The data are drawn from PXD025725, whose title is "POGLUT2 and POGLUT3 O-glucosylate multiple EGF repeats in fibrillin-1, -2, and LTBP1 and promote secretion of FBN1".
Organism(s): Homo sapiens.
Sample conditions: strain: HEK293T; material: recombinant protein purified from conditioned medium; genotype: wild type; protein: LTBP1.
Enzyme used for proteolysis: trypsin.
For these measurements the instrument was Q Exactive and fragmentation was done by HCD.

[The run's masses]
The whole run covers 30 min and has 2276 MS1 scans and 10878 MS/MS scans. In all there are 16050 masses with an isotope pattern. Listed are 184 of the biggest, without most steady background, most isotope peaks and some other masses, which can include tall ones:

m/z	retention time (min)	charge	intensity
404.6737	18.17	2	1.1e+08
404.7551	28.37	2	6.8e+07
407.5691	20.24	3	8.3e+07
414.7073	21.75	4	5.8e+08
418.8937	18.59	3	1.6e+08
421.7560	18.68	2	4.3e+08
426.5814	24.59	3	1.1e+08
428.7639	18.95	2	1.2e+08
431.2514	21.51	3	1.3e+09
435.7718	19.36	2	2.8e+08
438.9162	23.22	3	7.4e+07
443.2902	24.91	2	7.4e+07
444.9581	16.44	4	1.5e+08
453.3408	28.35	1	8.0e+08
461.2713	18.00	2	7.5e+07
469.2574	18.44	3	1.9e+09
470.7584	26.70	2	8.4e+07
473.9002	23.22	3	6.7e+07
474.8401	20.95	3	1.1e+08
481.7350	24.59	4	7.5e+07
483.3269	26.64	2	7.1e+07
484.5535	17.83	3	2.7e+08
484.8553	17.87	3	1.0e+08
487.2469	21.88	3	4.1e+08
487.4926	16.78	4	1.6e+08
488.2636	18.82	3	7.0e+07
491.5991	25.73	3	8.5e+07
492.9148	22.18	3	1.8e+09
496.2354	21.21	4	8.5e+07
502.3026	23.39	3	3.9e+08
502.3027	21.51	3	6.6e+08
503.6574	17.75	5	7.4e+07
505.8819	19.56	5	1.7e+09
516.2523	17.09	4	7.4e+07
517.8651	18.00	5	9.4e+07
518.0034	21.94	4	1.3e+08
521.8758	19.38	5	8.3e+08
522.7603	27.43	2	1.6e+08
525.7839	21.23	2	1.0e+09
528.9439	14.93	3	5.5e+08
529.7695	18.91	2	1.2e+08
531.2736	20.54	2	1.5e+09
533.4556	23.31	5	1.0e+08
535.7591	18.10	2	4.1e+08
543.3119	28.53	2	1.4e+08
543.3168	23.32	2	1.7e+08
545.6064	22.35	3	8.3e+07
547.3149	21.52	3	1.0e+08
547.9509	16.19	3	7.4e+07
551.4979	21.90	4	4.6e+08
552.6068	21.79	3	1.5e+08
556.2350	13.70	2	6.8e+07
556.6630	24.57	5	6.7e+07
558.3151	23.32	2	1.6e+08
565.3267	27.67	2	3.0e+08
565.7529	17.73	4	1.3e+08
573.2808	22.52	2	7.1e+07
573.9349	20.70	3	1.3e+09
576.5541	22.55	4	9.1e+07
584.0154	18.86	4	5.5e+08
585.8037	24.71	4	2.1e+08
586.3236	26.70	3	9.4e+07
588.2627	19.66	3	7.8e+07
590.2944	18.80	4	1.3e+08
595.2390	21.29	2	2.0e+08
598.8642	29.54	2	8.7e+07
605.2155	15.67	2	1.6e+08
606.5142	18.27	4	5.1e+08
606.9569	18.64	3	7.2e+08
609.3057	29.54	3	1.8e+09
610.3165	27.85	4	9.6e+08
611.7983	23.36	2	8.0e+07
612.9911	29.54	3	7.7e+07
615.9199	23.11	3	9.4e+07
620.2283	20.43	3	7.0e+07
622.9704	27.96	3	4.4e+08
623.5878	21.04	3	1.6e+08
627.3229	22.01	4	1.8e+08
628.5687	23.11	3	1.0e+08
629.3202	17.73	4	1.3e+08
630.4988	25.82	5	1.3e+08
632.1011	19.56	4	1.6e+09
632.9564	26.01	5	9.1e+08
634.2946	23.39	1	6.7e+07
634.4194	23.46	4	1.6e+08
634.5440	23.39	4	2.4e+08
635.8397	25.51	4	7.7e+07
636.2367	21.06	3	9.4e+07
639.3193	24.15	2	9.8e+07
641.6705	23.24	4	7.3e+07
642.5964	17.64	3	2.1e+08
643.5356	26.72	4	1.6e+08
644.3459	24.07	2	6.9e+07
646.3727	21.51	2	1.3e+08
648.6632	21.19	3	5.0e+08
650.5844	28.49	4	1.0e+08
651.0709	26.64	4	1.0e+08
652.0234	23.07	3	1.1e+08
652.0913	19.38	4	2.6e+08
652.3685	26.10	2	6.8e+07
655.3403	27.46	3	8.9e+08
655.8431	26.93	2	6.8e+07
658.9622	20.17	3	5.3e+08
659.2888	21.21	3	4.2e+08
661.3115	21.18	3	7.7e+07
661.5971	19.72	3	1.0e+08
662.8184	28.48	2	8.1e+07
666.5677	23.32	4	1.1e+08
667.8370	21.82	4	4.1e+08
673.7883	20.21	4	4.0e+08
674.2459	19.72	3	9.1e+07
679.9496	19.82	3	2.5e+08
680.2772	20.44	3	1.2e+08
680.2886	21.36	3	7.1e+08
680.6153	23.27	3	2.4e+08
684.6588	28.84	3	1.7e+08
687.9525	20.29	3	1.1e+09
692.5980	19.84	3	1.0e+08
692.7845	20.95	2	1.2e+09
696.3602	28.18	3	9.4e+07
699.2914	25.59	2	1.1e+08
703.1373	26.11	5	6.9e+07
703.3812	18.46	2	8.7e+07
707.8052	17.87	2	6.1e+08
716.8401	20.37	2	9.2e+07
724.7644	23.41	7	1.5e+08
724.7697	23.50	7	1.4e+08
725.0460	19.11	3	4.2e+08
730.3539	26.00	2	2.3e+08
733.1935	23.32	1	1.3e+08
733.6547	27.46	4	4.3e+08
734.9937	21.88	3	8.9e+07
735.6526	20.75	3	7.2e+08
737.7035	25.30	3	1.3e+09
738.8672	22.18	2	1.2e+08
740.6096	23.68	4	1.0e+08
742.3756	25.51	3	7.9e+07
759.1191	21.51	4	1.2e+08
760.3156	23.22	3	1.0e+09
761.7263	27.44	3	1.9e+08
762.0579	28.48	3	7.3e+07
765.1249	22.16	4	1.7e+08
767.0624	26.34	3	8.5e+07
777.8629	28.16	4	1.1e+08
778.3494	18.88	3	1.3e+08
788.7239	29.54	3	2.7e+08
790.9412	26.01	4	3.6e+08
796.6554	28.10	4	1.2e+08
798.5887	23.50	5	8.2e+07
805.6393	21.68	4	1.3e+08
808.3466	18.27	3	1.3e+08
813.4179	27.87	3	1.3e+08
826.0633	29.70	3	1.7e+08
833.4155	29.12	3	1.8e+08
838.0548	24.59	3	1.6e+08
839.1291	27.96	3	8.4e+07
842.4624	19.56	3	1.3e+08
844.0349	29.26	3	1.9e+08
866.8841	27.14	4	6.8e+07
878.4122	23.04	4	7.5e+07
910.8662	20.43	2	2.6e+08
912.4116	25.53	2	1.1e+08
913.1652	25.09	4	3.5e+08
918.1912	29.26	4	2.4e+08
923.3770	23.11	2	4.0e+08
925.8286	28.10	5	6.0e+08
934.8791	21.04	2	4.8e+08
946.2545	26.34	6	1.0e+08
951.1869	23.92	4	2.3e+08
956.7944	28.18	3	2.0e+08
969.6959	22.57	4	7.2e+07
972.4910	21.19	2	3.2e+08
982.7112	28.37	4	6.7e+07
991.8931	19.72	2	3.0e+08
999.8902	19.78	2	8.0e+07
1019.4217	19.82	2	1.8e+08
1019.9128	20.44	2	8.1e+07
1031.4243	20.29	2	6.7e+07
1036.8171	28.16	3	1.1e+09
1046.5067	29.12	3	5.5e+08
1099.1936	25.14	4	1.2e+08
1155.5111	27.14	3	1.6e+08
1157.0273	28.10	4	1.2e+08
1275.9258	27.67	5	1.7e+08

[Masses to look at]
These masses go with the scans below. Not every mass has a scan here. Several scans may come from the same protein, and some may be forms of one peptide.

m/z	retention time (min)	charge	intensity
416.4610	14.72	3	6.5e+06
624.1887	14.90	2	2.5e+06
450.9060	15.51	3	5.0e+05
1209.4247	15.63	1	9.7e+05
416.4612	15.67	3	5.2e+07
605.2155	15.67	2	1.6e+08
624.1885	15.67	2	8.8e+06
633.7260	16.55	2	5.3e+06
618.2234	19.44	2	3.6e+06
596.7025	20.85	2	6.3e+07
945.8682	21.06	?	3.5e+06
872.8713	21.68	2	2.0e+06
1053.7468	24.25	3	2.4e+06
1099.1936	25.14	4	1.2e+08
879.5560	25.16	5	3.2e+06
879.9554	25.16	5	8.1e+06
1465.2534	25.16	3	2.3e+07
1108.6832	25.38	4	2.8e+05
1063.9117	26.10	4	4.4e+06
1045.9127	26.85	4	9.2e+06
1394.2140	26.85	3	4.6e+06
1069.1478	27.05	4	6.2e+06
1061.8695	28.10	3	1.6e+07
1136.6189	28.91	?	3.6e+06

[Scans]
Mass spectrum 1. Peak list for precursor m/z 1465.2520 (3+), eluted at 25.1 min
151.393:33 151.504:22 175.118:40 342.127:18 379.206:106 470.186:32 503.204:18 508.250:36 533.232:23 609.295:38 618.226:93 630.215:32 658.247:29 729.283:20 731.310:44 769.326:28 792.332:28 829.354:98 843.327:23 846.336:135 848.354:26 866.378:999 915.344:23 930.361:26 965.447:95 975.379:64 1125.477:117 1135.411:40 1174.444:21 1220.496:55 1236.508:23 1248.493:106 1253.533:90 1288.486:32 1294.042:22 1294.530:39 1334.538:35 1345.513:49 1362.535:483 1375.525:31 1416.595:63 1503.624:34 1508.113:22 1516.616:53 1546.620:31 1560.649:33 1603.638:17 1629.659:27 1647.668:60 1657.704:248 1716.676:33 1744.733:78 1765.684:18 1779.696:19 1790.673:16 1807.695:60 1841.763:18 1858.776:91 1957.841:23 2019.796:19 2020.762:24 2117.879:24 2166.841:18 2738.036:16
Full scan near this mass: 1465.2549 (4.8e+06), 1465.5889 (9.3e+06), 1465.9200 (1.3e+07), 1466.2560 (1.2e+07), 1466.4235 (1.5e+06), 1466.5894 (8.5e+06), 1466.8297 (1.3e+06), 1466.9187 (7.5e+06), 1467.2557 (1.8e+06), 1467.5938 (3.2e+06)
Top candidate: GRC[+57.0215]EDIDEC[+57.0215]LNPSTC[+57.0215]PDEQC[+57.0215]VNSPGSYQC[+57.0215]VPC[+57.0215]TEGFR (very high)
Source protein: Latent-transforming growth factor beta-binding protein 1 (LTBP1, Q14766)
Explained peaks:
  175.12 y1
  379.21 y3
  508.25 y4
  609.30 y5
  769.33 y6
  866.38 y7
  965.45 y8
  1125.48 y9
  1253.53 y10
  1416.60 y11
  1503.62 y12
  1560.65 y13
  1657.70 y14
  829.35 y14++
  1744.73 y15
  1858.78 y16
  1957.84 y17
  2117.88 y18
  1516.62 y26++
  503.20 b4
  618.23 b5
  731.31 b6
  846.34 b7
  975.38 b8
  1135.41 b9
  1248.49 b10
  1362.54 b11
  1546.62 b13
  1647.67 b14
  1807.70 b15
  1236.51 y10-NH3
  1841.76 y16-NH3
  1345.51 b11-NH3
  1629.66 b14-H2O
  1790.67 b15-NH3
  1220.50 a10
  1334.54 a11
  1779.70 a15
  342.13 int. PDE
  470.19 int. PDEQ
  533.23 int. PGSYQ
  630.22 int. PDEQC[+57.0215]
  658.25 int. PSTC[+57.0215]PD
  729.28 int. PDEQC[+57.0215]V

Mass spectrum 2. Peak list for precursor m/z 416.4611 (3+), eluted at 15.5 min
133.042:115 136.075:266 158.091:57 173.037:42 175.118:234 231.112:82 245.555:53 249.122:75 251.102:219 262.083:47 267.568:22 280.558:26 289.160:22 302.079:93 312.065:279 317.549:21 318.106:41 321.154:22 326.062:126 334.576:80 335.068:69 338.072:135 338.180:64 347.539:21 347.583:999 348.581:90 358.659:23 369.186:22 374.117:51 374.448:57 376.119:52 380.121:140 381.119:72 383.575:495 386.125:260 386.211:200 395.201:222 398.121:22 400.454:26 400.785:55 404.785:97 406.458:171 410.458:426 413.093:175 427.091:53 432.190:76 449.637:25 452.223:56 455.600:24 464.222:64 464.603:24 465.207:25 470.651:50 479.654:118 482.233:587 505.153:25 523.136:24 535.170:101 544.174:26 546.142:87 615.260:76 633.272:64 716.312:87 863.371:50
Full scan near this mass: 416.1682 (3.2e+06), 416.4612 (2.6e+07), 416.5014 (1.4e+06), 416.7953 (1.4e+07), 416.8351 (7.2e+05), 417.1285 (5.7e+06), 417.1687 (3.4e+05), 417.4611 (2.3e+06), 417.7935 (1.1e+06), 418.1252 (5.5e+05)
Top candidate: C[+57.0215]EYC[+57.0215]DSGYR and a calcium ion in place of two protons (+37.947 Da), position not fixed by the fragments (high)
Source protein: Latent-transforming growth factor beta-binding protein 1 (LTBP1, Q14766)
Explained peaks:
  175.12 y1
  338.18 y2
  395.20 y3
  482.23 y4
  318.11 y5++
  398.12 y6++
  479.65 y7++
  544.17 y8++
  158.09 y1-NH3
  321.15 y2-NH3
  464.22 y4-H2O
  465.21 y4-NH3
  470.65 y7-H2O++
  535.17 y8-H2O++
  133.04 a1
  262.08 a2
  410.46 p-H2O+++
  136.08 Imm-Y

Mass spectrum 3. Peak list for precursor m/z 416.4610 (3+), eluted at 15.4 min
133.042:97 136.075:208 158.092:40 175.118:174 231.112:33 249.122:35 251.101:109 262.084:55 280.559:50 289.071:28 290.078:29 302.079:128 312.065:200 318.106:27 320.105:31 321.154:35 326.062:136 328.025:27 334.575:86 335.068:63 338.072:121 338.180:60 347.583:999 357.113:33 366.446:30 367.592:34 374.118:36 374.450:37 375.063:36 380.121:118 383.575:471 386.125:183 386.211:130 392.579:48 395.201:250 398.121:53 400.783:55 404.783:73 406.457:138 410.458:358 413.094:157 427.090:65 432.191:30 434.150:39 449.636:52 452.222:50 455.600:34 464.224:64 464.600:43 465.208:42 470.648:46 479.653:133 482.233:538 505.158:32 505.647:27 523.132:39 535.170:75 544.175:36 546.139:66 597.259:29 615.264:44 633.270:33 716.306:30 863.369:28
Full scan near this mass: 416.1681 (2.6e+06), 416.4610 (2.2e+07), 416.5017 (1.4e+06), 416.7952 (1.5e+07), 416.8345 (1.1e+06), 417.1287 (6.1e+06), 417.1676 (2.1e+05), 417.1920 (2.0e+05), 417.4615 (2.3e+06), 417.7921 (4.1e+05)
Top candidate: no confident match

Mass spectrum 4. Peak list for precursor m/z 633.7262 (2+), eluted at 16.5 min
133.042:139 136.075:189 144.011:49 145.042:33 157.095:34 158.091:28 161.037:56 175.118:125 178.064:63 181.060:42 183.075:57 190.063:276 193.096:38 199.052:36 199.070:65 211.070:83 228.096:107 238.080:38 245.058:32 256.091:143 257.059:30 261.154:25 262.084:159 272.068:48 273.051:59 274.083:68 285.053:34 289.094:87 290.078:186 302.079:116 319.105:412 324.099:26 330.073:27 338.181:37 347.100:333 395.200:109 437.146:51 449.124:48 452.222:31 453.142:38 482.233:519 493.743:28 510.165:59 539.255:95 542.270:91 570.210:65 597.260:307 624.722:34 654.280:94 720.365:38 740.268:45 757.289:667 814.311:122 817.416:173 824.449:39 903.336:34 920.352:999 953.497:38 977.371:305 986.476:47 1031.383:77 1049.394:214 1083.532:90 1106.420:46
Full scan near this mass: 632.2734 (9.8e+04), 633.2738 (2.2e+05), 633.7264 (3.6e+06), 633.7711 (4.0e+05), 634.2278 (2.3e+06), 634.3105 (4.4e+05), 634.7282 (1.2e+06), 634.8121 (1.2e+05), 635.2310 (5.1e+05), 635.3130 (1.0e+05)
Against scan 2, the neutral mass is about 19.08 Da heavier. Recurring here: that scan's y1, y2, y3 and y4.
Top candidate: [+57.0215]-C[+57.0215]EYC[+57.0215]DSGYR (moderate); or C[+57.0215]E[+57.0215]YC[+57.0215]DSGYR (very low)
Source protein: Latent-transforming growth factor beta-binding protein 1 (LTBP1, Q14766), if the peptide is right
Explained peaks for the leading candidate:
  175.12 y1
  338.18 y2
  395.20 y3
  482.23 y4
  597.26 y5
  757.29 y6
  920.35 y7
  1049.39 y8
  347.10 b2
  510.17 b3
  158.09 y1-NH3
  740.27 y6-NH3
  1031.38 y8-H2O
  190.06 a1
  319.11 a2
  624.72 p-H2O++
  324.10 int. YC[+57.0215]
  453.14 int. EYC[+57.0215]
  133.04 Imm-C(cam)
  136.08 Imm-Y

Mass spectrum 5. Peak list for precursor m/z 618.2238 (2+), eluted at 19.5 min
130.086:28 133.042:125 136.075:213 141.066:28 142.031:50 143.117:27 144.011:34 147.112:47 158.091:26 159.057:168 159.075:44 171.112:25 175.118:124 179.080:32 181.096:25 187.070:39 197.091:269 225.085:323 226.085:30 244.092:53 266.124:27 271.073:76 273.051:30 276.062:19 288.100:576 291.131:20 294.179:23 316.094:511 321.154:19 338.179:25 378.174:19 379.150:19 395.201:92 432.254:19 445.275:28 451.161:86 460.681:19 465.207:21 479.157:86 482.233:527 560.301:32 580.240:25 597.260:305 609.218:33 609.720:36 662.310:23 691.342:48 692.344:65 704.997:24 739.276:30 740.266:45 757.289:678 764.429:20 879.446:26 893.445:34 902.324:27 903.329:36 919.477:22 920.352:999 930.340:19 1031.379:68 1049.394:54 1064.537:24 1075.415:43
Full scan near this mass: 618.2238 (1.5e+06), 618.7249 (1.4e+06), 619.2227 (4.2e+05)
Relative to scan 2, the neutral mass is about 11.93 Da lighter. Shared peaks include scan 2's y1, y2, y3 and y4.
Top candidate: [+26.0157]-C[+57.0215]EYC[+57.0215]DSGYR (high)
Source protein: Latent-transforming growth factor beta-binding protein 1 (LTBP1, Q14766)
Explained peaks:
  175.12 y1
  338.18 y2
  395.20 y3
  482.23 y4
  597.26 y5
  757.29 y6
  379.15 y6++
  920.35 y7
  460.68 y7++
  1049.39 y8
  316.09 b2
  479.16 b3
  158.09 y1-NH3
  321.15 y2-NH3
  378.17 y3-NH3
  465.21 y4-NH3
  739.28 y6-H2O
  740.27 y6-NH3
  903.33 y7-NH3
  1031.38 y8-H2O
  159.06 a1
  288.10 a2
  451.16 a3
  609.22 p-H2O++
  276.06 int. C[+57.0215]D
  133.04 Imm-C(cam)
  136.08 Imm-Y
  609.72 p-H2O++ M+1

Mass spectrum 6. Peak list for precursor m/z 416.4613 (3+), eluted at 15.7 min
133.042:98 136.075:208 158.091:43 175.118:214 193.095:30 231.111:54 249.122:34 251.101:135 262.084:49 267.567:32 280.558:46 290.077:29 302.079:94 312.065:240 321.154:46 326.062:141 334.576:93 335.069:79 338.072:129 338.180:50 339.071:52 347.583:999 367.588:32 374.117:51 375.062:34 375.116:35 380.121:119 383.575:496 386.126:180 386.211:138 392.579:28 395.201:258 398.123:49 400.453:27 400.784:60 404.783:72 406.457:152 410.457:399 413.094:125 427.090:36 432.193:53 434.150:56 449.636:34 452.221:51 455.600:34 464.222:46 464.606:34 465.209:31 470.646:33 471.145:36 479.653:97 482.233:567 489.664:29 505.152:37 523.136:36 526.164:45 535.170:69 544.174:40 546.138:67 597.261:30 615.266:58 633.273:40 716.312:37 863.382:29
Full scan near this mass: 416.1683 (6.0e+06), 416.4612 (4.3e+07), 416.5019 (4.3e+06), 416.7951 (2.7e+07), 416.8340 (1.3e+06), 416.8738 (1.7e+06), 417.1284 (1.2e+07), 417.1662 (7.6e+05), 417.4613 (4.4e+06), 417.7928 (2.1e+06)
The same precursor as scan 2 and at about the same time. The peaks in common include that scan's y1, y2, y3, y4, y6++, y7++ and y8++.
Top candidate: C[+57.0215]EYC[+57.0215]DSGYR, carrying a calcium ion in place of two protons (+37.947 Da) at an undetermined site (high)
Source protein: Latent-transforming growth factor beta-binding protein 1 (LTBP1, Q14766)
Explained peaks:
  175.12 y1
  338.18 y2
  395.20 y3
  482.23 y4
  398.12 y6++
  479.65 y7++
  544.17 y8++
  290.08 b2
  158.09 y1-NH3
  321.15 y2-NH3
  464.22 y4-H2O
  465.21 y4-NH3
  470.65 y7-H2O++
  535.17 y8-H2O++
  133.04 a1
  262.08 a2
  410.46 p-H2O+++
  136.08 Imm-Y
  471.15 y7-H2O++ M+1

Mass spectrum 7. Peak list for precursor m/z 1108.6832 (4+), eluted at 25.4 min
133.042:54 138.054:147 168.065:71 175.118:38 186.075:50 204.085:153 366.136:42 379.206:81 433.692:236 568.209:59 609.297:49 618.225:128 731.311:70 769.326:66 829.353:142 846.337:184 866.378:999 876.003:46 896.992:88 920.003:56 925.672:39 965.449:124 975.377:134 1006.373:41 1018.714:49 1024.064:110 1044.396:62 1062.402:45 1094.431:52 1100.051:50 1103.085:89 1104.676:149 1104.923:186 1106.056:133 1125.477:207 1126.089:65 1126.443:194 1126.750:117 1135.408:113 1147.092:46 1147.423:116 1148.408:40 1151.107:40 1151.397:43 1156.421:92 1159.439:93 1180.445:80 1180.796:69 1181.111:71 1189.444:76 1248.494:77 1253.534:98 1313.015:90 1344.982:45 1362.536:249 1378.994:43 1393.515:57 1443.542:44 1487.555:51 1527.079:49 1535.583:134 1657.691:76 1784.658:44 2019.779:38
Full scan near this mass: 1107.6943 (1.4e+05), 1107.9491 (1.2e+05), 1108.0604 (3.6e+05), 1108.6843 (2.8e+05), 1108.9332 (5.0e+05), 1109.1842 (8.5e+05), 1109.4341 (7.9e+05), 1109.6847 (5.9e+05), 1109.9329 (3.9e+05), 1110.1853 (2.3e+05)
Against scan 1, this peptide measures about 37.97 Da heavier. The peaks in common include that scan's y5, y6, y7, y8, y9, y10, y14 and y14++. Moved by the same mass, divided by the ion's charge: scan 1's y26++ to 1535.58.
Top candidate: GRC[+57.0215]EDIDEC[+57.0215]LNPSTC[+57.0215]PDEQC[+57.0215]VNSPGSYQC[+57.0215]VPC[+57.0215]TEGFR with a potassium ion in place of a proton (+37.956 Da); the site is not settled (high)
Source protein: Latent-transforming growth factor beta-binding protein 1 (LTBP1, Q14766)
Explained peaks:
  175.12 y1
  379.21 y3
  609.30 y5
  769.33 y6
  866.38 y7
  433.69 y7++
  965.45 y8
  1125.48 y9
  1253.53 y10
  1657.69 y14
  829.35 y14++
  1313.02 y22++
  1443.54 y24++
  1535.58 y26++
  618.23 b5
  731.31 b6
  846.34 b7
  975.38 b8
  1135.41 b9
  568.21 b9++
  1248.49 b10
  1362.54 b11
  2019.78 b17
  1527.08 y26-NH3++
  1378.99 b23-H2O++
  133.04 Imm-C(cam)

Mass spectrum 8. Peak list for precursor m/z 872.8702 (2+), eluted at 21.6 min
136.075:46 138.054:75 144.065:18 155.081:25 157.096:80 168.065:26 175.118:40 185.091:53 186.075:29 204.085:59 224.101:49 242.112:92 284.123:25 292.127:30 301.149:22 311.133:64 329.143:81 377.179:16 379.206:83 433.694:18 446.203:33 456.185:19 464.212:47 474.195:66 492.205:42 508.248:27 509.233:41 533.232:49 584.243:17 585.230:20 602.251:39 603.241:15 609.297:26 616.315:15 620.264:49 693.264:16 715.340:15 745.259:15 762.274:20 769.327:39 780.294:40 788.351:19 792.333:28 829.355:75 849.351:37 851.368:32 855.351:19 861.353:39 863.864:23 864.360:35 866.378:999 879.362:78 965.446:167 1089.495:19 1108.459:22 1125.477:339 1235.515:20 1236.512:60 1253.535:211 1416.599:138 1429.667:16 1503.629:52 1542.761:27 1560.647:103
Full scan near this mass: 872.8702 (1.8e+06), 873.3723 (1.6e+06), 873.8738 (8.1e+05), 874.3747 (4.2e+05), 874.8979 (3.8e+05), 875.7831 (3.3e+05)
Relative to scan 1, the neutral mass is about 2649.01 Da lighter. Recurring here: scan 1's y7, y8, y9, y10, y11, y12, y13 and y14++.
Top candidate: SPGSYQC[+57.0215]VPC[+57.0215]TEGFR (very high)
Source protein: Latent-transforming growth factor beta-binding protein 1 (LTBP1, Q14766)
Explained peaks:
  175.12 y1
  379.21 y3
  508.25 y4
  609.30 y5
  769.33 y6
  866.38 y7
  433.69 y7++
  965.45 y8
  1125.48 y9
  1253.54 y10
  1416.60 y11
  1503.63 y12
  1560.65 y13
  829.36 y14++
  185.09 b2
  242.11 b3
  329.14 b4
  492.21 b5
  620.26 b6
  780.29 b7
  879.36 b8
  849.35 y7-NH3
  1108.46 y9-NH3
  1235.52 y10-H2O
  1236.51 y10-NH3
  224.10 b3-H2O
  311.13 b4-H2O
  474.20 b5-H2O
  602.25 b6-H2O
  603.24 b6-NH3
  861.35 b8-H2O
  157.10 a2
  301.15 a4
  464.21 a5
  851.37 a8
  863.86 p-H2O++
  864.36 p-NH3++
  155.08 int. PG
  292.13 int. YQ
  533.23 int. PGSYQ
  693.26 int. PGSYQC[+57.0215]
  136.08 Imm-Y

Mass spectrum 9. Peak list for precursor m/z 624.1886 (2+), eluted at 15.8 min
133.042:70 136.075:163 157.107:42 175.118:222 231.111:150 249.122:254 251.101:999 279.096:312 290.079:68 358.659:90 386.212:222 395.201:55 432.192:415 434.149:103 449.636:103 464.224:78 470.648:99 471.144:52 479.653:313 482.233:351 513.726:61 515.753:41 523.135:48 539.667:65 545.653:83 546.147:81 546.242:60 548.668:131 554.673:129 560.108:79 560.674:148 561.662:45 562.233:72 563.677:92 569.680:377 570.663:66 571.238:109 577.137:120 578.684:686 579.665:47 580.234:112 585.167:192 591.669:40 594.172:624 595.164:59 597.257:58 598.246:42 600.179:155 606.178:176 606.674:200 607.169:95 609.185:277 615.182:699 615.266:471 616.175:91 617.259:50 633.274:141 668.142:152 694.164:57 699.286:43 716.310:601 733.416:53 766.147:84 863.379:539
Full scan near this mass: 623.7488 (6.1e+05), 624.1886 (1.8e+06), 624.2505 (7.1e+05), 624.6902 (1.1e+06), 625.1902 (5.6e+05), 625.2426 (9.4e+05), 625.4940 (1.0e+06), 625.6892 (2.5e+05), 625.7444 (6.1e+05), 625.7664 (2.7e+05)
Top candidate: not identified

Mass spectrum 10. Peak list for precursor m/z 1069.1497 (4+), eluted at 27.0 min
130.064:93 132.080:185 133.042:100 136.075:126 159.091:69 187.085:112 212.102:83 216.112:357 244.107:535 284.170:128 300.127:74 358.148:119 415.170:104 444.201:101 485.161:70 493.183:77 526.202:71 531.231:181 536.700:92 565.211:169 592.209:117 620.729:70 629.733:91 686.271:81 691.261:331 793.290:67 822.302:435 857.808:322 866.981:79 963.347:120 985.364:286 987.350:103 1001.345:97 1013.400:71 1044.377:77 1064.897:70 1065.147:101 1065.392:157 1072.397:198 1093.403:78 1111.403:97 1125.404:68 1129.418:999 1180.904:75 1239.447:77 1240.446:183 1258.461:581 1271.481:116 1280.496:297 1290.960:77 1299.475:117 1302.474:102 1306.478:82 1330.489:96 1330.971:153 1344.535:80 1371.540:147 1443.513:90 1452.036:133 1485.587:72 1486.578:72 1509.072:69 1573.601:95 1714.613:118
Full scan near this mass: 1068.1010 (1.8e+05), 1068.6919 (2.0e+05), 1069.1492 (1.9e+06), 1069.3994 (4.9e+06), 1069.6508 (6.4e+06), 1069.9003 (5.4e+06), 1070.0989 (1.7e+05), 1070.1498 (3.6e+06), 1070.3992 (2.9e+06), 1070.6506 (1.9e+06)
Top candidate: GWNGQC[+57.0215]LDVDEC[+57.0215]LEPNVC[+57.0215]ANGDC[+57.0215]SNLEGSYMC[+57.0215]SC[+57.0215]HK and a potassium ion in place of a proton (+37.956 Da), position not fixed by the fragments (low)
Source protein: Latent-transforming growth factor beta-binding protein 1 (LTBP1, Q14766), if the peptide is right
Explained peaks:
  284.17 y2
  444.20 y3
  531.23 y4
  691.26 y5
  822.30 y6
  985.36 y7
  493.18 y7++
  1072.40 y8
  536.70 y8++
  1129.42 y9
  565.21 y9++
  1258.46 y10
  629.73 y10++
  1371.54 y11
  686.27 y11++
  1485.59 y12
  1125.40 y19++
  1280.50 y22++
  244.11 b2
  358.15 b3
  415.17 b4
  1714.61 b14
  1111.40 y9-H2O
  1240.45 y10-H2O
  620.73 y10-H2O++
  1271.48 y22-H2O++
  526.20 b5-NH3
  216.11 a2
  1064.90 p-NH3++++
  212.10 int. PN
  300.13 int. NGQ
  133.04 Imm-C(cam)
  136.08 Imm-Y
  159.09 Imm-W
  1065.15 p-NH3++++ M+1
  1065.39 p-NH3++++ M+2
  1486.58 y12 M+1

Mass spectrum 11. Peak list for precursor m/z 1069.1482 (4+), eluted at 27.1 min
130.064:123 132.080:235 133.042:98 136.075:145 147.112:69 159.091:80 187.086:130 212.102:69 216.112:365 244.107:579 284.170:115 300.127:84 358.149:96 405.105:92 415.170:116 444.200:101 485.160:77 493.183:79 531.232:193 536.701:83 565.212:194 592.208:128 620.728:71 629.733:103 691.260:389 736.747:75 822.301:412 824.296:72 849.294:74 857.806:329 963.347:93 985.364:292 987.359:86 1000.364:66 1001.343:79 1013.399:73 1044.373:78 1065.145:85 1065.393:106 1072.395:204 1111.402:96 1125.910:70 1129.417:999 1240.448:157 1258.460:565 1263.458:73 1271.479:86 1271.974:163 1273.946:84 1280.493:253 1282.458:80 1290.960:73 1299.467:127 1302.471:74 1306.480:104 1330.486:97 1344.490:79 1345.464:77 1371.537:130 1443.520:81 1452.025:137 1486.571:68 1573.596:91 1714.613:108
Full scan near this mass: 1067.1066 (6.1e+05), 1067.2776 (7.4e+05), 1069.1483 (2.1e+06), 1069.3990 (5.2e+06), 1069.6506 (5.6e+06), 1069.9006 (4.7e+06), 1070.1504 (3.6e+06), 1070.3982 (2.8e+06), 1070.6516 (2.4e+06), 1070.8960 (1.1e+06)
Top candidate: GWNGQC[+57.0215]LDVDEC[+57.0215]LEP[+15.9949]NVC[+57.0215]ANGDC[+57.0215]SNLEGSYMC[+57.0215]SC[+57.0215]HK with a sodium ion in place of a proton (+21.982 Da) (unlocalised) (low)
Source protein: Latent-transforming growth factor beta-binding protein 1 (LTBP1, Q14766), if the peptide is right
Explained peaks:
  147.11 y1
  284.17 y2
  444.20 y3
  531.23 y4
  691.26 y5
  822.30 y6
  985.36 y7
  493.18 y7++
  1072.40 y8
  536.70 y8++
  1129.42 y9
  565.21 y9++
  1258.46 y10
  629.73 y10++
  1371.54 y11
  1299.47 y22++
  244.11 b2
  358.15 b3
  415.17 b4
  1111.40 y9-H2O
  1240.45 y10-H2O
  620.73 y10-H2O++
  1290.96 y22-NH3++
  216.11 a2
  300.13 int. NGQ
  405.11 int. DEC[+57.0215]
  133.04 Imm-C(cam)
  136.08 Imm-Y
  159.09 Imm-W

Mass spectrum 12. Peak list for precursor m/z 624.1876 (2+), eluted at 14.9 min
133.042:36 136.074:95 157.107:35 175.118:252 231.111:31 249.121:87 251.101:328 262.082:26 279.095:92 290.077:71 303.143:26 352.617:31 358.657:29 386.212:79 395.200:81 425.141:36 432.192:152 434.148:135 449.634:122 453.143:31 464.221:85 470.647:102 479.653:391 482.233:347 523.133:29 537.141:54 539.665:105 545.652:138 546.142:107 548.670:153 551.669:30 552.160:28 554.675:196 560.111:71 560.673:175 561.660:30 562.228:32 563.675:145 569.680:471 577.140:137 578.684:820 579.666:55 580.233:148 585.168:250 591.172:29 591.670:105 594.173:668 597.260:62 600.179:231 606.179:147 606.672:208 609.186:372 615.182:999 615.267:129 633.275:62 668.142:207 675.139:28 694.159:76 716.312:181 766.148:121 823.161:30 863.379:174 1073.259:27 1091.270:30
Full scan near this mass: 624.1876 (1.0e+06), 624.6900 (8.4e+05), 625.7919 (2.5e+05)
The same neutral mass as scan 2, in a different charge state. The peaks in common include scan 2's y1, y3, y4 and y7++.
Top candidate: C[+57.0215]EYC[+57.0215]DSGYR and a calcium ion in place of two protons (+37.947 Da), position not fixed by the fragments (high)
Source protein: Latent-transforming growth factor beta-binding protein 1 (LTBP1, Q14766)
Explained peaks:
  175.12 y1
  395.20 y3
  482.23 y4
  479.65 y7++
  290.08 b2
  453.14 b3
  766.15 b5
  1073.26 b8
  157.11 y1-H2O
  464.22 y4-H2O
  470.65 y7-H2O++
  133.04 a1
  262.08 a2
  425.14 a3
  615.18 p-H2O++
  136.07 Imm-Y

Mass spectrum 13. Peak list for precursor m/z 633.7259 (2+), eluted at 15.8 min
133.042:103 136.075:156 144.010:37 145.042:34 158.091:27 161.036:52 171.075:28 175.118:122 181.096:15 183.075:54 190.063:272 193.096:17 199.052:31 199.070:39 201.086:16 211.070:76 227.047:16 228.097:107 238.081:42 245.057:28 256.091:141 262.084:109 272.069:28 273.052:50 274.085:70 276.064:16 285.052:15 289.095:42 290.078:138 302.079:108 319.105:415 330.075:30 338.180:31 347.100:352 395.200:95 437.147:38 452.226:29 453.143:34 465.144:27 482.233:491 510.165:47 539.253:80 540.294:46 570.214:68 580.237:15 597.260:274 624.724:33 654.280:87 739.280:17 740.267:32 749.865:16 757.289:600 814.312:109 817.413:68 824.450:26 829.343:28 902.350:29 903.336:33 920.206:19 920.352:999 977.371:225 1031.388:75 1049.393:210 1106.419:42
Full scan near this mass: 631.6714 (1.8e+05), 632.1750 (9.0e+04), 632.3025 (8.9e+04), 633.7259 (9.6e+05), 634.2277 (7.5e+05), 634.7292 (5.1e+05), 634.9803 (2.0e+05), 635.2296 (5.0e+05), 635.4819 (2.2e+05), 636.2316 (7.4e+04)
Against scan 6, this peptide measures about 19.08 Da heavier. Shared peaks include scan 6's y1, y2, y3 and y4.
Top candidate: [+57.0215]-C[+57.0215]EYC[+57.0215]DSGYR (moderate); or C[+57.0215]E[+57.0215]YC[+57.0215]DSGYR (very low)
Source protein: Latent-transforming growth factor beta-binding protein 1 (LTBP1, Q14766), if the peptide is right
Explained peaks for the leading candidate:
  175.12 y1
  338.18 y2
  395.20 y3
  482.23 y4
  597.26 y5
  757.29 y6
  920.35 y7
  1049.39 y8
  347.10 b2
  510.17 b3
  158.09 y1-NH3
  580.24 y5-NH3
  739.28 y6-H2O
  740.27 y6-NH3
  1031.39 y8-H2O
  190.06 a1
  319.11 a2
  624.72 p-H2O++
  276.06 int. C[+57.0215]D
  453.14 int. EYC[+57.0215]
  133.04 Imm-C(cam)
  136.08 Imm-Y

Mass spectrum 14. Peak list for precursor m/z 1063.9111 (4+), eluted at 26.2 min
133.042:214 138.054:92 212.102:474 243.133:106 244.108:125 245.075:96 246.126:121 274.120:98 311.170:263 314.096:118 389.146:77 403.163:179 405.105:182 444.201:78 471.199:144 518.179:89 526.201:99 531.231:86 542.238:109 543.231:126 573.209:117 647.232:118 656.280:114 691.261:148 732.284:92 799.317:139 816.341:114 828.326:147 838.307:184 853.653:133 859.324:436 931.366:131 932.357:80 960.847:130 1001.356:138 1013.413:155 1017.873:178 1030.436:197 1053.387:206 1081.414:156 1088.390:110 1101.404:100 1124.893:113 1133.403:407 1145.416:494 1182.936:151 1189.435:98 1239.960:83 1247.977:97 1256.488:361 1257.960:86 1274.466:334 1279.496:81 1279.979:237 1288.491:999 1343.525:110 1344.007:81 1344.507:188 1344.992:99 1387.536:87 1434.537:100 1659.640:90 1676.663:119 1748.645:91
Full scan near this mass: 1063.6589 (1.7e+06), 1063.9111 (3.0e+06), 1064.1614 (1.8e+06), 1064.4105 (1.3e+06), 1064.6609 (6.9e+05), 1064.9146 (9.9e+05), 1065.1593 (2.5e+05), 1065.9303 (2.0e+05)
Top candidate: GWNGQC[+57.0215]LDVDEC[+57.0215]LEPNVC[+57.0215]ANGDC[+57.0215]SNLEGSYM[+15.9949]C[+57.0215]SC[+57.0215]HK isolated at M+1 (very high)
Source protein: Latent-transforming growth factor beta-binding protein 1 (LTBP1, Q14766)
Explained peaks:
  444.20 y3
  531.23 y4
  691.26 y5
  1001.36 y7
  1088.39 y8
  1145.42 y9
  573.21 y9++
  1274.47 y10
  1387.54 y11
  1748.65 y14
  960.85 y16++
  1017.87 y17++
  1053.39 y18++
  1133.40 y19++
  1182.94 y20++
  1239.96 y21++
  1288.49 y22++
  859.32 y22+++
  244.11 b2
  543.23 b5
  816.34 b7
  931.37 b8
  1030.44 b9
  1434.54 b12
  1676.66 b14
  1081.41 y9-CH4SO
  1101.40 y19-CH4SO++
  1124.89 y19-NH3++
  1279.98 y22-NH3++
  1344.01 y23-H2O++
  526.20 b5-NH3
  799.32 b7-NH3
  1013.41 b9-NH3
  1256.49 b11-H2O
  1659.64 b14-NH3
  212.10 int. PN
  243.13 int. LE
  245.08 int. DE
  246.13 int. C[+57.0215]L-CO
  274.12 int. C[+57.0215]L
  311.17 int. PNV
  389.15 int. C[+57.0215]LD
  403.16 int. EC[+57.0215]L
  405.11 int. DEC[+57.0215]
  471.20 int. PNVC[+57.0215]
  542.24 int. PNVC[+57.0215]A
  656.28 int. PNVC[+57.0215]AN
  133.04 Imm-C(cam)
  1344.51 y23-H2O++ M+1

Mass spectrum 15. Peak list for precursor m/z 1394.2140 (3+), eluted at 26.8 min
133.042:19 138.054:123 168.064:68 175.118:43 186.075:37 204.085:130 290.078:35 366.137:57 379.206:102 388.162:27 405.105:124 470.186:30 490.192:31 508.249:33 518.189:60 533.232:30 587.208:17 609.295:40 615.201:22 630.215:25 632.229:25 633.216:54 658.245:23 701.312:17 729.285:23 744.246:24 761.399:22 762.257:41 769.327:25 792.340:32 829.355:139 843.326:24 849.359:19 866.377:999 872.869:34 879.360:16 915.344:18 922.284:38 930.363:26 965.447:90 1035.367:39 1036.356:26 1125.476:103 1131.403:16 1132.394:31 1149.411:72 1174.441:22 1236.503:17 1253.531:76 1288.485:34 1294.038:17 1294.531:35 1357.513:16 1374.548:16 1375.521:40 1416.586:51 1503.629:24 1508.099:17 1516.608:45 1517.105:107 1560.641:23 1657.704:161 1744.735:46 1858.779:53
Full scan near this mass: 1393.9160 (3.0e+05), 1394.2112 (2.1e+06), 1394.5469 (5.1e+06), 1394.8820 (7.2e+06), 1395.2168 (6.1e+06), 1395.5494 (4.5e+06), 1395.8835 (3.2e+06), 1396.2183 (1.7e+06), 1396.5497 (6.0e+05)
Relative to scan 1, this peptide measures about 213.11 Da lighter. Recurring here: that scan's y11, y12, y13, y14, y14++, y15, y16 and y26++. Moved by the same mass: scan 1's b5 to 405.11 (b3 here), b6 to 518.19 (b4 here), b7 to 633.22 (b5 here), b8 to 762.26 (b6 here), b9 to 922.28 (b7 here).
Top candidate: C[+57.0215]EDIDEC[+57.0215]LNPSTC[+57.0215]PDEQC[+57.0215]VNSPGSYQC[+57.0215]VPC[+57.0215]TEGFR (very high)
Source protein: Latent-transforming growth factor beta-binding protein 1 (LTBP1, Q14766)
Explained peaks:
  175.12 y1
  379.21 y3
  508.25 y4
  609.30 y5
  769.33 y6
  866.38 y7
  965.45 y8
  1125.48 y9
  1253.53 y10
  1416.59 y11
  1503.63 y12
  1560.64 y13
  1657.70 y14
  829.36 y14++
  1744.74 y15
  872.87 y15++
  1858.78 y16
  1294.04 y22++
  1516.61 y26++
  290.08 b2
  405.11 b3
  518.19 b4
  633.22 b5
  762.26 b6
  922.28 b7
  1035.37 b8
  1149.41 b9
  849.36 y7-NH3
  1236.50 y10-NH3
  1508.10 y26-NH3++
  615.20 b5-H2O
  744.25 b6-H2O
  1131.40 b9-H2O
  1132.39 b9-NH3
  133.04 a1
  490.19 a4
  388.16 int. C[+57.0215]LN
  470.19 int. PDEQ
  533.23 int. PGSYQ
  630.22 int. PDEQC[+57.0215]
  658.25 int. PSTC[+57.0215]PD
  729.29 int. PDEQC[+57.0215]V
  1294.53 y22++ M+1
  1517.11 y26++ M+1

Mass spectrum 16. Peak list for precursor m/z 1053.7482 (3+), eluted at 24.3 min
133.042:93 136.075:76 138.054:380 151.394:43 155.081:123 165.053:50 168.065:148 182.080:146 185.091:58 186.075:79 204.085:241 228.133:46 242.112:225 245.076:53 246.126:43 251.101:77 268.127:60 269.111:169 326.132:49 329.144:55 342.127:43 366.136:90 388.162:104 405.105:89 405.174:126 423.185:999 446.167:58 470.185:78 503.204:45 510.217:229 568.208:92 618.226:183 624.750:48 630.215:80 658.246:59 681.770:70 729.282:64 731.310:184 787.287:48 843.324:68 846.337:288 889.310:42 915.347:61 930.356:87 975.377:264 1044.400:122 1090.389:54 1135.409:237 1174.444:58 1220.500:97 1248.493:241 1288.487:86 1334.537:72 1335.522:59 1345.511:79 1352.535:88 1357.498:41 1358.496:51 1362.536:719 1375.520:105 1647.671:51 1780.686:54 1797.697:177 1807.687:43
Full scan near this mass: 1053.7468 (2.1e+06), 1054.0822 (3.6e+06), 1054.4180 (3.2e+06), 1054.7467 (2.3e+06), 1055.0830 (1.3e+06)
Relative to scan 1, this peptide measures about 1234.51 Da lighter. The peaks in common include that scan's b6, b7, b8, b9, b10, b11, b14 and b15. Moved by the same mass: that scan's y11 to 182.08 (y1 here), y12 to 269.11 (y2 here), y13 to 326.13 (y3 here), y14 to 423.19 (y4 here), y15 to 510.22 (y5 here).
Top candidate: GRC[+57.0215]EDIDEC[+57.0215]LNPSTC[+57.0215]PDEQC[+57.0215]VNSPGSY (very high)
Source protein: Latent-transforming growth factor beta-binding protein 1 (LTBP1, Q14766)
Explained peaks:
  182.08 y1
  269.11 y2
  326.13 y3
  423.19 y4
  510.22 y5
  1352.54 y12
  1797.70 y16
  503.20 b4
  618.23 b5
  731.31 b6
  846.34 b7
  975.38 b8
  1135.41 b9
  568.21 b9++
  1248.49 b10
  624.75 b10++
  1362.54 b11
  681.77 b11++
  1647.67 b14
  1807.69 b15
  251.10 y2-H2O
  405.17 y4-H2O
  1345.51 b11-NH3
  1220.50 a10
  1334.54 a11
  155.08 int. PG
  185.09 int. PS
  228.13 int. LN
  242.11 int. SPG
  245.08 int. ED
  329.14 int. SPGS
  342.13 int. PDE
  388.16 int. C[+57.0215]LN
  405.11 int. C[+57.0215]ED
  446.17 int. PSTC[+57.0215]
  470.19 int. PDEQ
  630.22 int. PDEQC[+57.0215]
  658.25 int. PSTC[+57.0215]PD
  729.28 int. PDEQC[+57.0215]V
  133.04 Imm-C(cam)
  136.08 Imm-Y

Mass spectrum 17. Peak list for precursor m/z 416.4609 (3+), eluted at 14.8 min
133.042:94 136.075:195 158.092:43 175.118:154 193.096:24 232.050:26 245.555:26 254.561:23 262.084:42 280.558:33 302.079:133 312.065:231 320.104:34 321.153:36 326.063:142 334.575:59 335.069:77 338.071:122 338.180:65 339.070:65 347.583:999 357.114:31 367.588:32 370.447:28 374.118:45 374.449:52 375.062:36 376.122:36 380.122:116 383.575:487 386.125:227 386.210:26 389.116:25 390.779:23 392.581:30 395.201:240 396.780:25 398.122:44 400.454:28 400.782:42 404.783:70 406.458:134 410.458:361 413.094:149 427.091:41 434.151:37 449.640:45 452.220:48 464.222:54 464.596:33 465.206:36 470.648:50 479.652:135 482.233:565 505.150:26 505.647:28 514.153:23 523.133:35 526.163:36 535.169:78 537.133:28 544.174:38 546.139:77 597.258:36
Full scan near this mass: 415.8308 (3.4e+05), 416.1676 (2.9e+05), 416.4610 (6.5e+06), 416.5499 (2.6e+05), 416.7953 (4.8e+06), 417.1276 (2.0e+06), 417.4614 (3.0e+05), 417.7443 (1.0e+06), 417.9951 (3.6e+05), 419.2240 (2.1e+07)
The same neutral mass as scan 12, in a different charge state and at about the same time. A modification may sit on another residue here, which would move the fragments between the two sites. Shared peaks include that scan's y1, y3 and y4.
Top candidate: C[+57.0215]EYC[+57.0215]DSGYR and a calcium ion in place of two protons (+37.947 Da), position not fixed by the fragments (high)
Source protein: Latent-transforming growth factor beta-binding protein 1 (LTBP1, Q14766)
Explained peaks:
  175.12 y1
  338.18 y2
  395.20 y3
  482.23 y4
  597.26 y5
  544.17 y8++
  158.09 y1-NH3
  321.15 y2-NH3
  464.22 y4-H2O
  465.21 y4-NH3
  535.17 y8-H2O++
  133.04 a1
  410.46 p-H2O+++
  136.08 Imm-Y

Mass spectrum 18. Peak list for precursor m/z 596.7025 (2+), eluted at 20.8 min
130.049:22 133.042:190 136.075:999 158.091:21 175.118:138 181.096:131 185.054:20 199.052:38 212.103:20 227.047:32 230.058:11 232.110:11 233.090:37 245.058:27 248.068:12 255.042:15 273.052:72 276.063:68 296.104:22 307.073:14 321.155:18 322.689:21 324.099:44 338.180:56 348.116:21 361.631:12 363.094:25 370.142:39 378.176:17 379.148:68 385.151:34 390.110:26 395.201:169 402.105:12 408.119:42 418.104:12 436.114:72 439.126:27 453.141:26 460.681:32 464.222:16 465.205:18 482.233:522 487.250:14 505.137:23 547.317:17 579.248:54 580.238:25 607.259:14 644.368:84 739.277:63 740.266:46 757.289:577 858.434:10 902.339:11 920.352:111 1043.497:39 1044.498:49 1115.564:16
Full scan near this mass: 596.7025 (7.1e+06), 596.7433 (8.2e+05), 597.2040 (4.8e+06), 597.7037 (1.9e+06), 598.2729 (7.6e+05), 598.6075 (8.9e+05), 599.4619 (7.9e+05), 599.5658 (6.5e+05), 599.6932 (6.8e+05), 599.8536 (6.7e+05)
Relative to scan 5, this peptide measures about 43.04 Da lighter. Recurring here: scan 5's y1, y2, y3, y4, y6, y6++, y7 and y7++. Shifted by that mass: scan 5's b2 to 273.05, b3 to 436.11.
Top candidate: C[+39.9949]EYC[+57.0215]DSGYR (moderate)
Source protein: Latent-transforming growth factor beta-binding protein 1 (LTBP1, Q14766), if the peptide is right
Explained peaks:
  175.12 y1
  338.18 y2
  395.20 y3
  482.23 y4
  757.29 y6
  379.15 y6++
  920.35 y7
  460.68 y7++
  273.05 b2
  436.11 b3
  158.09 y1-NH3
  321.16 y2-NH3
  378.18 y3-NH3
  464.22 y4-H2O
  465.21 y4-NH3
  579.25 y5-H2O
  580.24 y5-NH3
  739.28 y6-H2O
  740.27 y6-NH3
  370.14 y6-H2O++
  902.34 y7-H2O
  255.04 b2-H2O
  418.10 b3-H2O
  245.06 a2
  408.12 a3
  248.07 int. C[+57.0215]D-CO
  276.06 int. C[+57.0215]D
  296.10 int. YC[+57.0215]-CO
  324.10 int. YC[+57.0215]
  363.09 int. C[+57.0215]DS
  439.13 int. YC[+57.0215]D
  453.14 int. EYC[+57.0215]
  133.04 Imm-C(cam)
  136.08 Imm-Y

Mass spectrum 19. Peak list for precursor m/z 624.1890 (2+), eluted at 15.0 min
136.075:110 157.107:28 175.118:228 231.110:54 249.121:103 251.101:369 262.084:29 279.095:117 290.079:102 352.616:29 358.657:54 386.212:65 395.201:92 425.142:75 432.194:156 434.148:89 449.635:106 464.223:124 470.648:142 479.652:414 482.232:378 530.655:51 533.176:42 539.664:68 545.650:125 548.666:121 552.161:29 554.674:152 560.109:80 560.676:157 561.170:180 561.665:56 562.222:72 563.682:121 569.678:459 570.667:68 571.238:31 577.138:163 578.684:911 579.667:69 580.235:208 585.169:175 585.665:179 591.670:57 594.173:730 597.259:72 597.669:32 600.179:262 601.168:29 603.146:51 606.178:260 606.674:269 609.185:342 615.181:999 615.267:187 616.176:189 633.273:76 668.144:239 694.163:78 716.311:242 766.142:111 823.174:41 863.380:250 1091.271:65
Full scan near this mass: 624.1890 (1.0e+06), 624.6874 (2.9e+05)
The same neutral mass as scan 6, in a different charge state. Recurring here: scan 6's b2, y1, y3, y4 and y7++.
Top candidate: C[+57.0215]EYC[+57.0215]DSGYR plus a calcium ion in place of two protons (+37.947 Da), site not determined (high)
Source protein: Latent-transforming growth factor beta-binding protein 1 (LTBP1, Q14766)
Explained peaks:
  175.12 y1
  395.20 y3
  482.23 y4
  479.65 y7++
  290.08 b2
  766.14 b5
  157.11 y1-H2O
  464.22 y4-H2O
  470.65 y7-H2O++
  262.08 a2
  425.14 a3
  615.18 p-H2O++
  136.08 Imm-Y

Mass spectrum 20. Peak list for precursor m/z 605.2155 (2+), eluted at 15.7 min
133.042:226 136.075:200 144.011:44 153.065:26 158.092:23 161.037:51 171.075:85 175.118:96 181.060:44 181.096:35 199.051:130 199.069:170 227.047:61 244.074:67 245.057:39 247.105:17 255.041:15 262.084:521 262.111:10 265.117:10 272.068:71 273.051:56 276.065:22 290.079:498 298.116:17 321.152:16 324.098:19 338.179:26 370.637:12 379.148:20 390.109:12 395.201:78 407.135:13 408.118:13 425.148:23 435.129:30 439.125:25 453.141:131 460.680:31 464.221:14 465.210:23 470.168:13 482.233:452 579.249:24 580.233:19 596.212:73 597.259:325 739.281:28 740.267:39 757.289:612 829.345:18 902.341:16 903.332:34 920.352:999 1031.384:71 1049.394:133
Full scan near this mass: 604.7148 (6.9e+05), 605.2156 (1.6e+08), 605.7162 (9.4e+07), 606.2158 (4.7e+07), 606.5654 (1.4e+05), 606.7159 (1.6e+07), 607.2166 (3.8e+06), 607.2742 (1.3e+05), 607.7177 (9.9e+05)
Relative to scan 5, the neutral mass is about 26.02 Da lighter. Shared peaks include scan 5's y3, y4, y5, y6, y6++, y7, y7++ and y8. Moved by the same mass: scan 5's b2 to 290.08, b3 to 453.14.
Top candidate: C[+57.0215]EYC[+57.0215]DSGYR (very high)
Source protein: Latent-transforming growth factor beta-binding protein 1 (LTBP1, Q14766)
Explained peaks:
  175.12 y1
  338.18 y2
  395.20 y3
  482.23 y4
  597.26 y5
  757.29 y6
  379.15 y6++
  920.35 y7
  460.68 y7++
  1049.39 y8
  290.08 b2
  453.14 b3
  158.09 y1-NH3
  321.15 y2-NH3
  464.22 y4-H2O
  465.21 y4-NH3
  579.25 y5-H2O
  580.23 y5-NH3
  739.28 y6-H2O
  740.27 y6-NH3
  370.64 y6-NH3++
  902.34 y7-H2O
  903.33 y7-NH3
  1031.38 y8-H2O
  272.07 b2-H2O
  435.13 b3-H2O
  133.04 a1
  262.08 a2
  425.15 a3
  596.21 p-H2O++
  276.07 int. C[+57.0215]D
  324.10 int. YC[+57.0215]
  439.13 int. YC[+57.0215]D
  136.08 Imm-Y

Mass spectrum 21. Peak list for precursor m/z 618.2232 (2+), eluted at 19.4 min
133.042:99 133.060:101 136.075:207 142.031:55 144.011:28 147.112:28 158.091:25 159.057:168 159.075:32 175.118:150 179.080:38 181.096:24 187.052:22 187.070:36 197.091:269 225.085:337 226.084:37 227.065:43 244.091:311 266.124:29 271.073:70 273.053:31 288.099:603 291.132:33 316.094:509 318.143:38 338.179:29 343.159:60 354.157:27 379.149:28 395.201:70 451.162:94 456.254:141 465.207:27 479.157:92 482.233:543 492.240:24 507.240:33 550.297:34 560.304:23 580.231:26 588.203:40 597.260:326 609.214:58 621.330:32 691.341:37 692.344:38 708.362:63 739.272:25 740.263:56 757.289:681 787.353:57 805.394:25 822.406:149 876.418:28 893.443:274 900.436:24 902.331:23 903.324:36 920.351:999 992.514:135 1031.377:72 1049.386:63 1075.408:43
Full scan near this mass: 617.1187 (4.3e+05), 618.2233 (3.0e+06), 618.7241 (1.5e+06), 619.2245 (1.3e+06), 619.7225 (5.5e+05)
Same precursor as scan 5 and at about the same time. Shared peaks include scan 5's y2, y3, y4, y5, y6, y6++, y7 and y8.
Top candidate: [+26.0157]-C[+57.0215]EYC[+57.0215]DSGYR (high)
Source protein: Latent-transforming growth factor beta-binding protein 1 (LTBP1, Q14766)
Explained peaks:
  175.12 y1
  338.18 y2
  395.20 y3
  482.23 y4
  597.26 y5
  757.29 y6
  379.15 y6++
  920.35 y7
  1049.39 y8
  187.05 b1
  316.09 b2
  479.16 b3
  158.09 y1-NH3
  465.21 y4-NH3
  580.23 y5-NH3
  739.27 y6-H2O
  740.26 y6-NH3
  903.32 y7-NH3
  1031.38 y8-H2O
  159.06 a1
  288.10 a2
  451.16 a3
  609.21 p-H2O++
  133.04 Imm-C(cam)
  136.08 Imm-Y

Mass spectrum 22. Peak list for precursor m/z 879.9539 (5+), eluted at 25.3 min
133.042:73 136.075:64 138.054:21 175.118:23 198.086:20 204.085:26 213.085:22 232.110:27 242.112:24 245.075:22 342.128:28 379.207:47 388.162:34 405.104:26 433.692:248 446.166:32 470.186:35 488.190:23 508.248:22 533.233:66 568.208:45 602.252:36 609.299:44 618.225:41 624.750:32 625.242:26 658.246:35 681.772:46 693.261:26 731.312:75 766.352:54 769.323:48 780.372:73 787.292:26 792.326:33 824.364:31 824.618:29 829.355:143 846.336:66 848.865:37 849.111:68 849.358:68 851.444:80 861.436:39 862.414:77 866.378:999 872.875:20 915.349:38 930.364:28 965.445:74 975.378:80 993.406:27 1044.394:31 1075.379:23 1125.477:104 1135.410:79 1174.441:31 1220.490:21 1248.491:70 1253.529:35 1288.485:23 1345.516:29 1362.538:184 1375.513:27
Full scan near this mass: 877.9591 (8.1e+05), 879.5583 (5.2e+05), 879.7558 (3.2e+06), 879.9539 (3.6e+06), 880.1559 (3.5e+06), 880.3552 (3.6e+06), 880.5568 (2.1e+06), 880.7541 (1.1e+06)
Top candidate: GRC[+57.0215]EDIDEC[+57.0215]LNPSTC[+57.0215]PDEQC[+57.0215]VNSPGSYQC[+57.0215]VPC[+57.0215]TEGFR isolated at M+2 (high); or GRC[+57.0215]EDIDEC[+57.0215]LNPSTC[+57.0215]PDEQC[+57.0215]VN[+0.9840]SPGSYQC[+57.0215]VPC[+57.0215]TEGFR isolated at M+1 (very low)
Source protein: Latent-transforming growth factor beta-binding protein 1 (LTBP1, Q14766)
Explained peaks for the leading candidate:
  175.12 y1
  379.21 y3
  508.25 y4
  609.30 y5
  769.32 y6
  866.38 y7
  433.69 y7++
  965.45 y8
  1125.48 y9
  1253.53 y10
  829.36 y14++
  872.88 y15++
  618.23 b5
  731.31 b6
  846.34 b7
  975.38 b8
  488.19 b8++
  1135.41 b9
  568.21 b9++
  1248.49 b10
  624.75 b10++
  1362.54 b11
  681.77 b11++
  849.36 y7-NH3
  1345.52 b11-NH3
  1220.49 a10
  213.09 int. PD
  242.11 int. SPG
  245.08 int. ED
  342.13 int. PDE
  388.16 int. C[+57.0215]LN
  405.10 int. C[+57.0215]ED
  446.17 int. PSTC[+57.0215]
  470.19 int. PDEQ
  533.23 int. PGSYQ
  658.25 int. PSTC[+57.0215]PD
  693.26 int. PGSYQC[+57.0215]
  133.04 Imm-C(cam)
  136.08 Imm-Y

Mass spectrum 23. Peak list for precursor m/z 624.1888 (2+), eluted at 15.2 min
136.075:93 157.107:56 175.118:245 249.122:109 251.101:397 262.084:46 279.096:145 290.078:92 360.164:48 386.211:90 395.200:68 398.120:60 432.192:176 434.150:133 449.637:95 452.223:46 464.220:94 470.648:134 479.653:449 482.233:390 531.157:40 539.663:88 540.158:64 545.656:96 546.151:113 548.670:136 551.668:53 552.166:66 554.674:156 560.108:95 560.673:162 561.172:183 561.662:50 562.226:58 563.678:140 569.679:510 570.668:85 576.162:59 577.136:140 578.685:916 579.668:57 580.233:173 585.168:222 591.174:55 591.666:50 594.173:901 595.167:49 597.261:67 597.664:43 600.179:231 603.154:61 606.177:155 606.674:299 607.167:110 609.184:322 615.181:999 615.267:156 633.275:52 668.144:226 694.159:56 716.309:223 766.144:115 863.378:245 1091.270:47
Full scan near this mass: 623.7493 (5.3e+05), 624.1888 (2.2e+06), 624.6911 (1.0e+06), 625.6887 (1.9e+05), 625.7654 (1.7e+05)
Top candidate: no confident match

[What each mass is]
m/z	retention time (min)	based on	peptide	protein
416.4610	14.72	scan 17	C[+57.0215]EYC[+57.0215]DSGYR plus a calcium ion in place of two protons (+37.947 Da), site not determined	LTBP1
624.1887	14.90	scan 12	C[+57.0215]EYC[+57.0215]DSGYR with a calcium ion in place of two protons (+37.947 Da); the site is not settled	LTBP1
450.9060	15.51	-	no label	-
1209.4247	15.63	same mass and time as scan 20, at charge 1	C[+57.0215]EYC[+57.0215]DSGYR	LTBP1
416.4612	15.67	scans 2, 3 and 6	C[+57.0215]EYC[+57.0215]DSGYR and a calcium ion in place of two protons (+37.947 Da), position not fixed by the fragments	LTBP1
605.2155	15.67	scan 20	C[+57.0215]EYC[+57.0215]DSGYR	LTBP1
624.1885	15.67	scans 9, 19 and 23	C[+57.0215]EYC[+57.0215]DSGYR with a calcium ion in place of two protons (+37.947 Da); the site is not settled	LTBP1
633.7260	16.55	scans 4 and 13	[+57.0215]-C[+57.0215]EYC[+57.0215]DSGYR (uncertain)	LTBP1, if the peptide is right
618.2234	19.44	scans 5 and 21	[+26.0157]-C[+57.0215]EYC[+57.0215]DSGYR	LTBP1
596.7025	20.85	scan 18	C[+39.9949]EYC[+57.0215]DSGYR (uncertain)	LTBP1, if the peptide is right
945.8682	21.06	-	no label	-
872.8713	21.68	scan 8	SPGSYQC[+57.0215]VPC[+57.0215]TEGFR	LTBP1
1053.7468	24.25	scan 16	GRC[+57.0215]EDIDEC[+57.0215]LNPSTC[+57.0215]PDEQC[+57.0215]VNSPGSY	LTBP1
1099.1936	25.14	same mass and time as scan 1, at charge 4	GRC[+57.0215]EDIDEC[+57.0215]LNPSTC[+57.0215]PDEQC[+57.0215]VNSPGSYQC[+57.0215]VPC[+57.0215]TEGFR	LTBP1
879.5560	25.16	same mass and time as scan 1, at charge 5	GRC[+57.0215]EDIDEC[+57.0215]LNPSTC[+57.0215]PDEQC[+57.0215]VNSPGSYQC[+57.0215]VPC[+57.0215]TEGFR	LTBP1
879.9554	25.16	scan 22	GRC[+57.0215]EDIDEC[+57.0215]LNPSTC[+57.0215]PDEQC[+57.0215]VNSPGSYQC[+57.0215]VPC[+57.0215]TEGFR isolated at M+2	LTBP1
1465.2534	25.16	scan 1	GRC[+57.0215]EDIDEC[+57.0215]LNPSTC[+57.0215]PDEQC[+57.0215]VNSPGSYQC[+57.0215]VPC[+57.0215]TEGFR	LTBP1
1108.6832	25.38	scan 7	GRC[+57.0215]EDIDEC[+57.0215]LNPSTC[+57.0215]PDEQC[+57.0215]VNSPGSYQC[+57.0215]VPC[+57.0215]TEGFR and a potassium ion in place of a proton (+37.956 Da), position not fixed by the fragments	LTBP1
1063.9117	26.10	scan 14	GWNGQC[+57.0215]LDVDEC[+57.0215]LEPNVC[+57.0215]ANGDC[+57.0215]SNLEGSYM[+15.9949]C[+57.0215]SC[+57.0215]HK isolated at M+1	LTBP1
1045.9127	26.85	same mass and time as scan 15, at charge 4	C[+57.0215]EDIDEC[+57.0215]LNPSTC[+57.0215]PDEQC[+57.0215]VNSPGSYQC[+57.0215]VPC[+57.0215]TEGFR	LTBP1
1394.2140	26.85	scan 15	C[+57.0215]EDIDEC[+57.0215]LNPSTC[+57.0215]PDEQC[+57.0215]VNSPGSYQC[+57.0215]VPC[+57.0215]TEGFR	LTBP1
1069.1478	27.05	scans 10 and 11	GWNGQC[+57.0215]LDVDEC[+57.0215]LEP[+15.9949]NVC[+57.0215]ANGDC[+57.0215]SNLEGSYMC[+57.0215]SC[+57.0215]HK + a sodium ion in place of a proton (+21.982 Da) (site open) (only a guess)	LTBP1, if the peptide is right
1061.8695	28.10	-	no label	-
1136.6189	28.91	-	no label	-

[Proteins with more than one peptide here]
- Scans 1, 2, 5, 6, 7, 8, 12, 14, 15, 16, 17, 19, 20, 21 and 22: 6 peptides of Latent-transforming growth factor beta-binding protein 1 (LTBP1, Q14766). These scans cover residues 981-989 and 994-1066 of its 1721 residues. Scans 4, 10, 11, 13 and 18 may belong here too.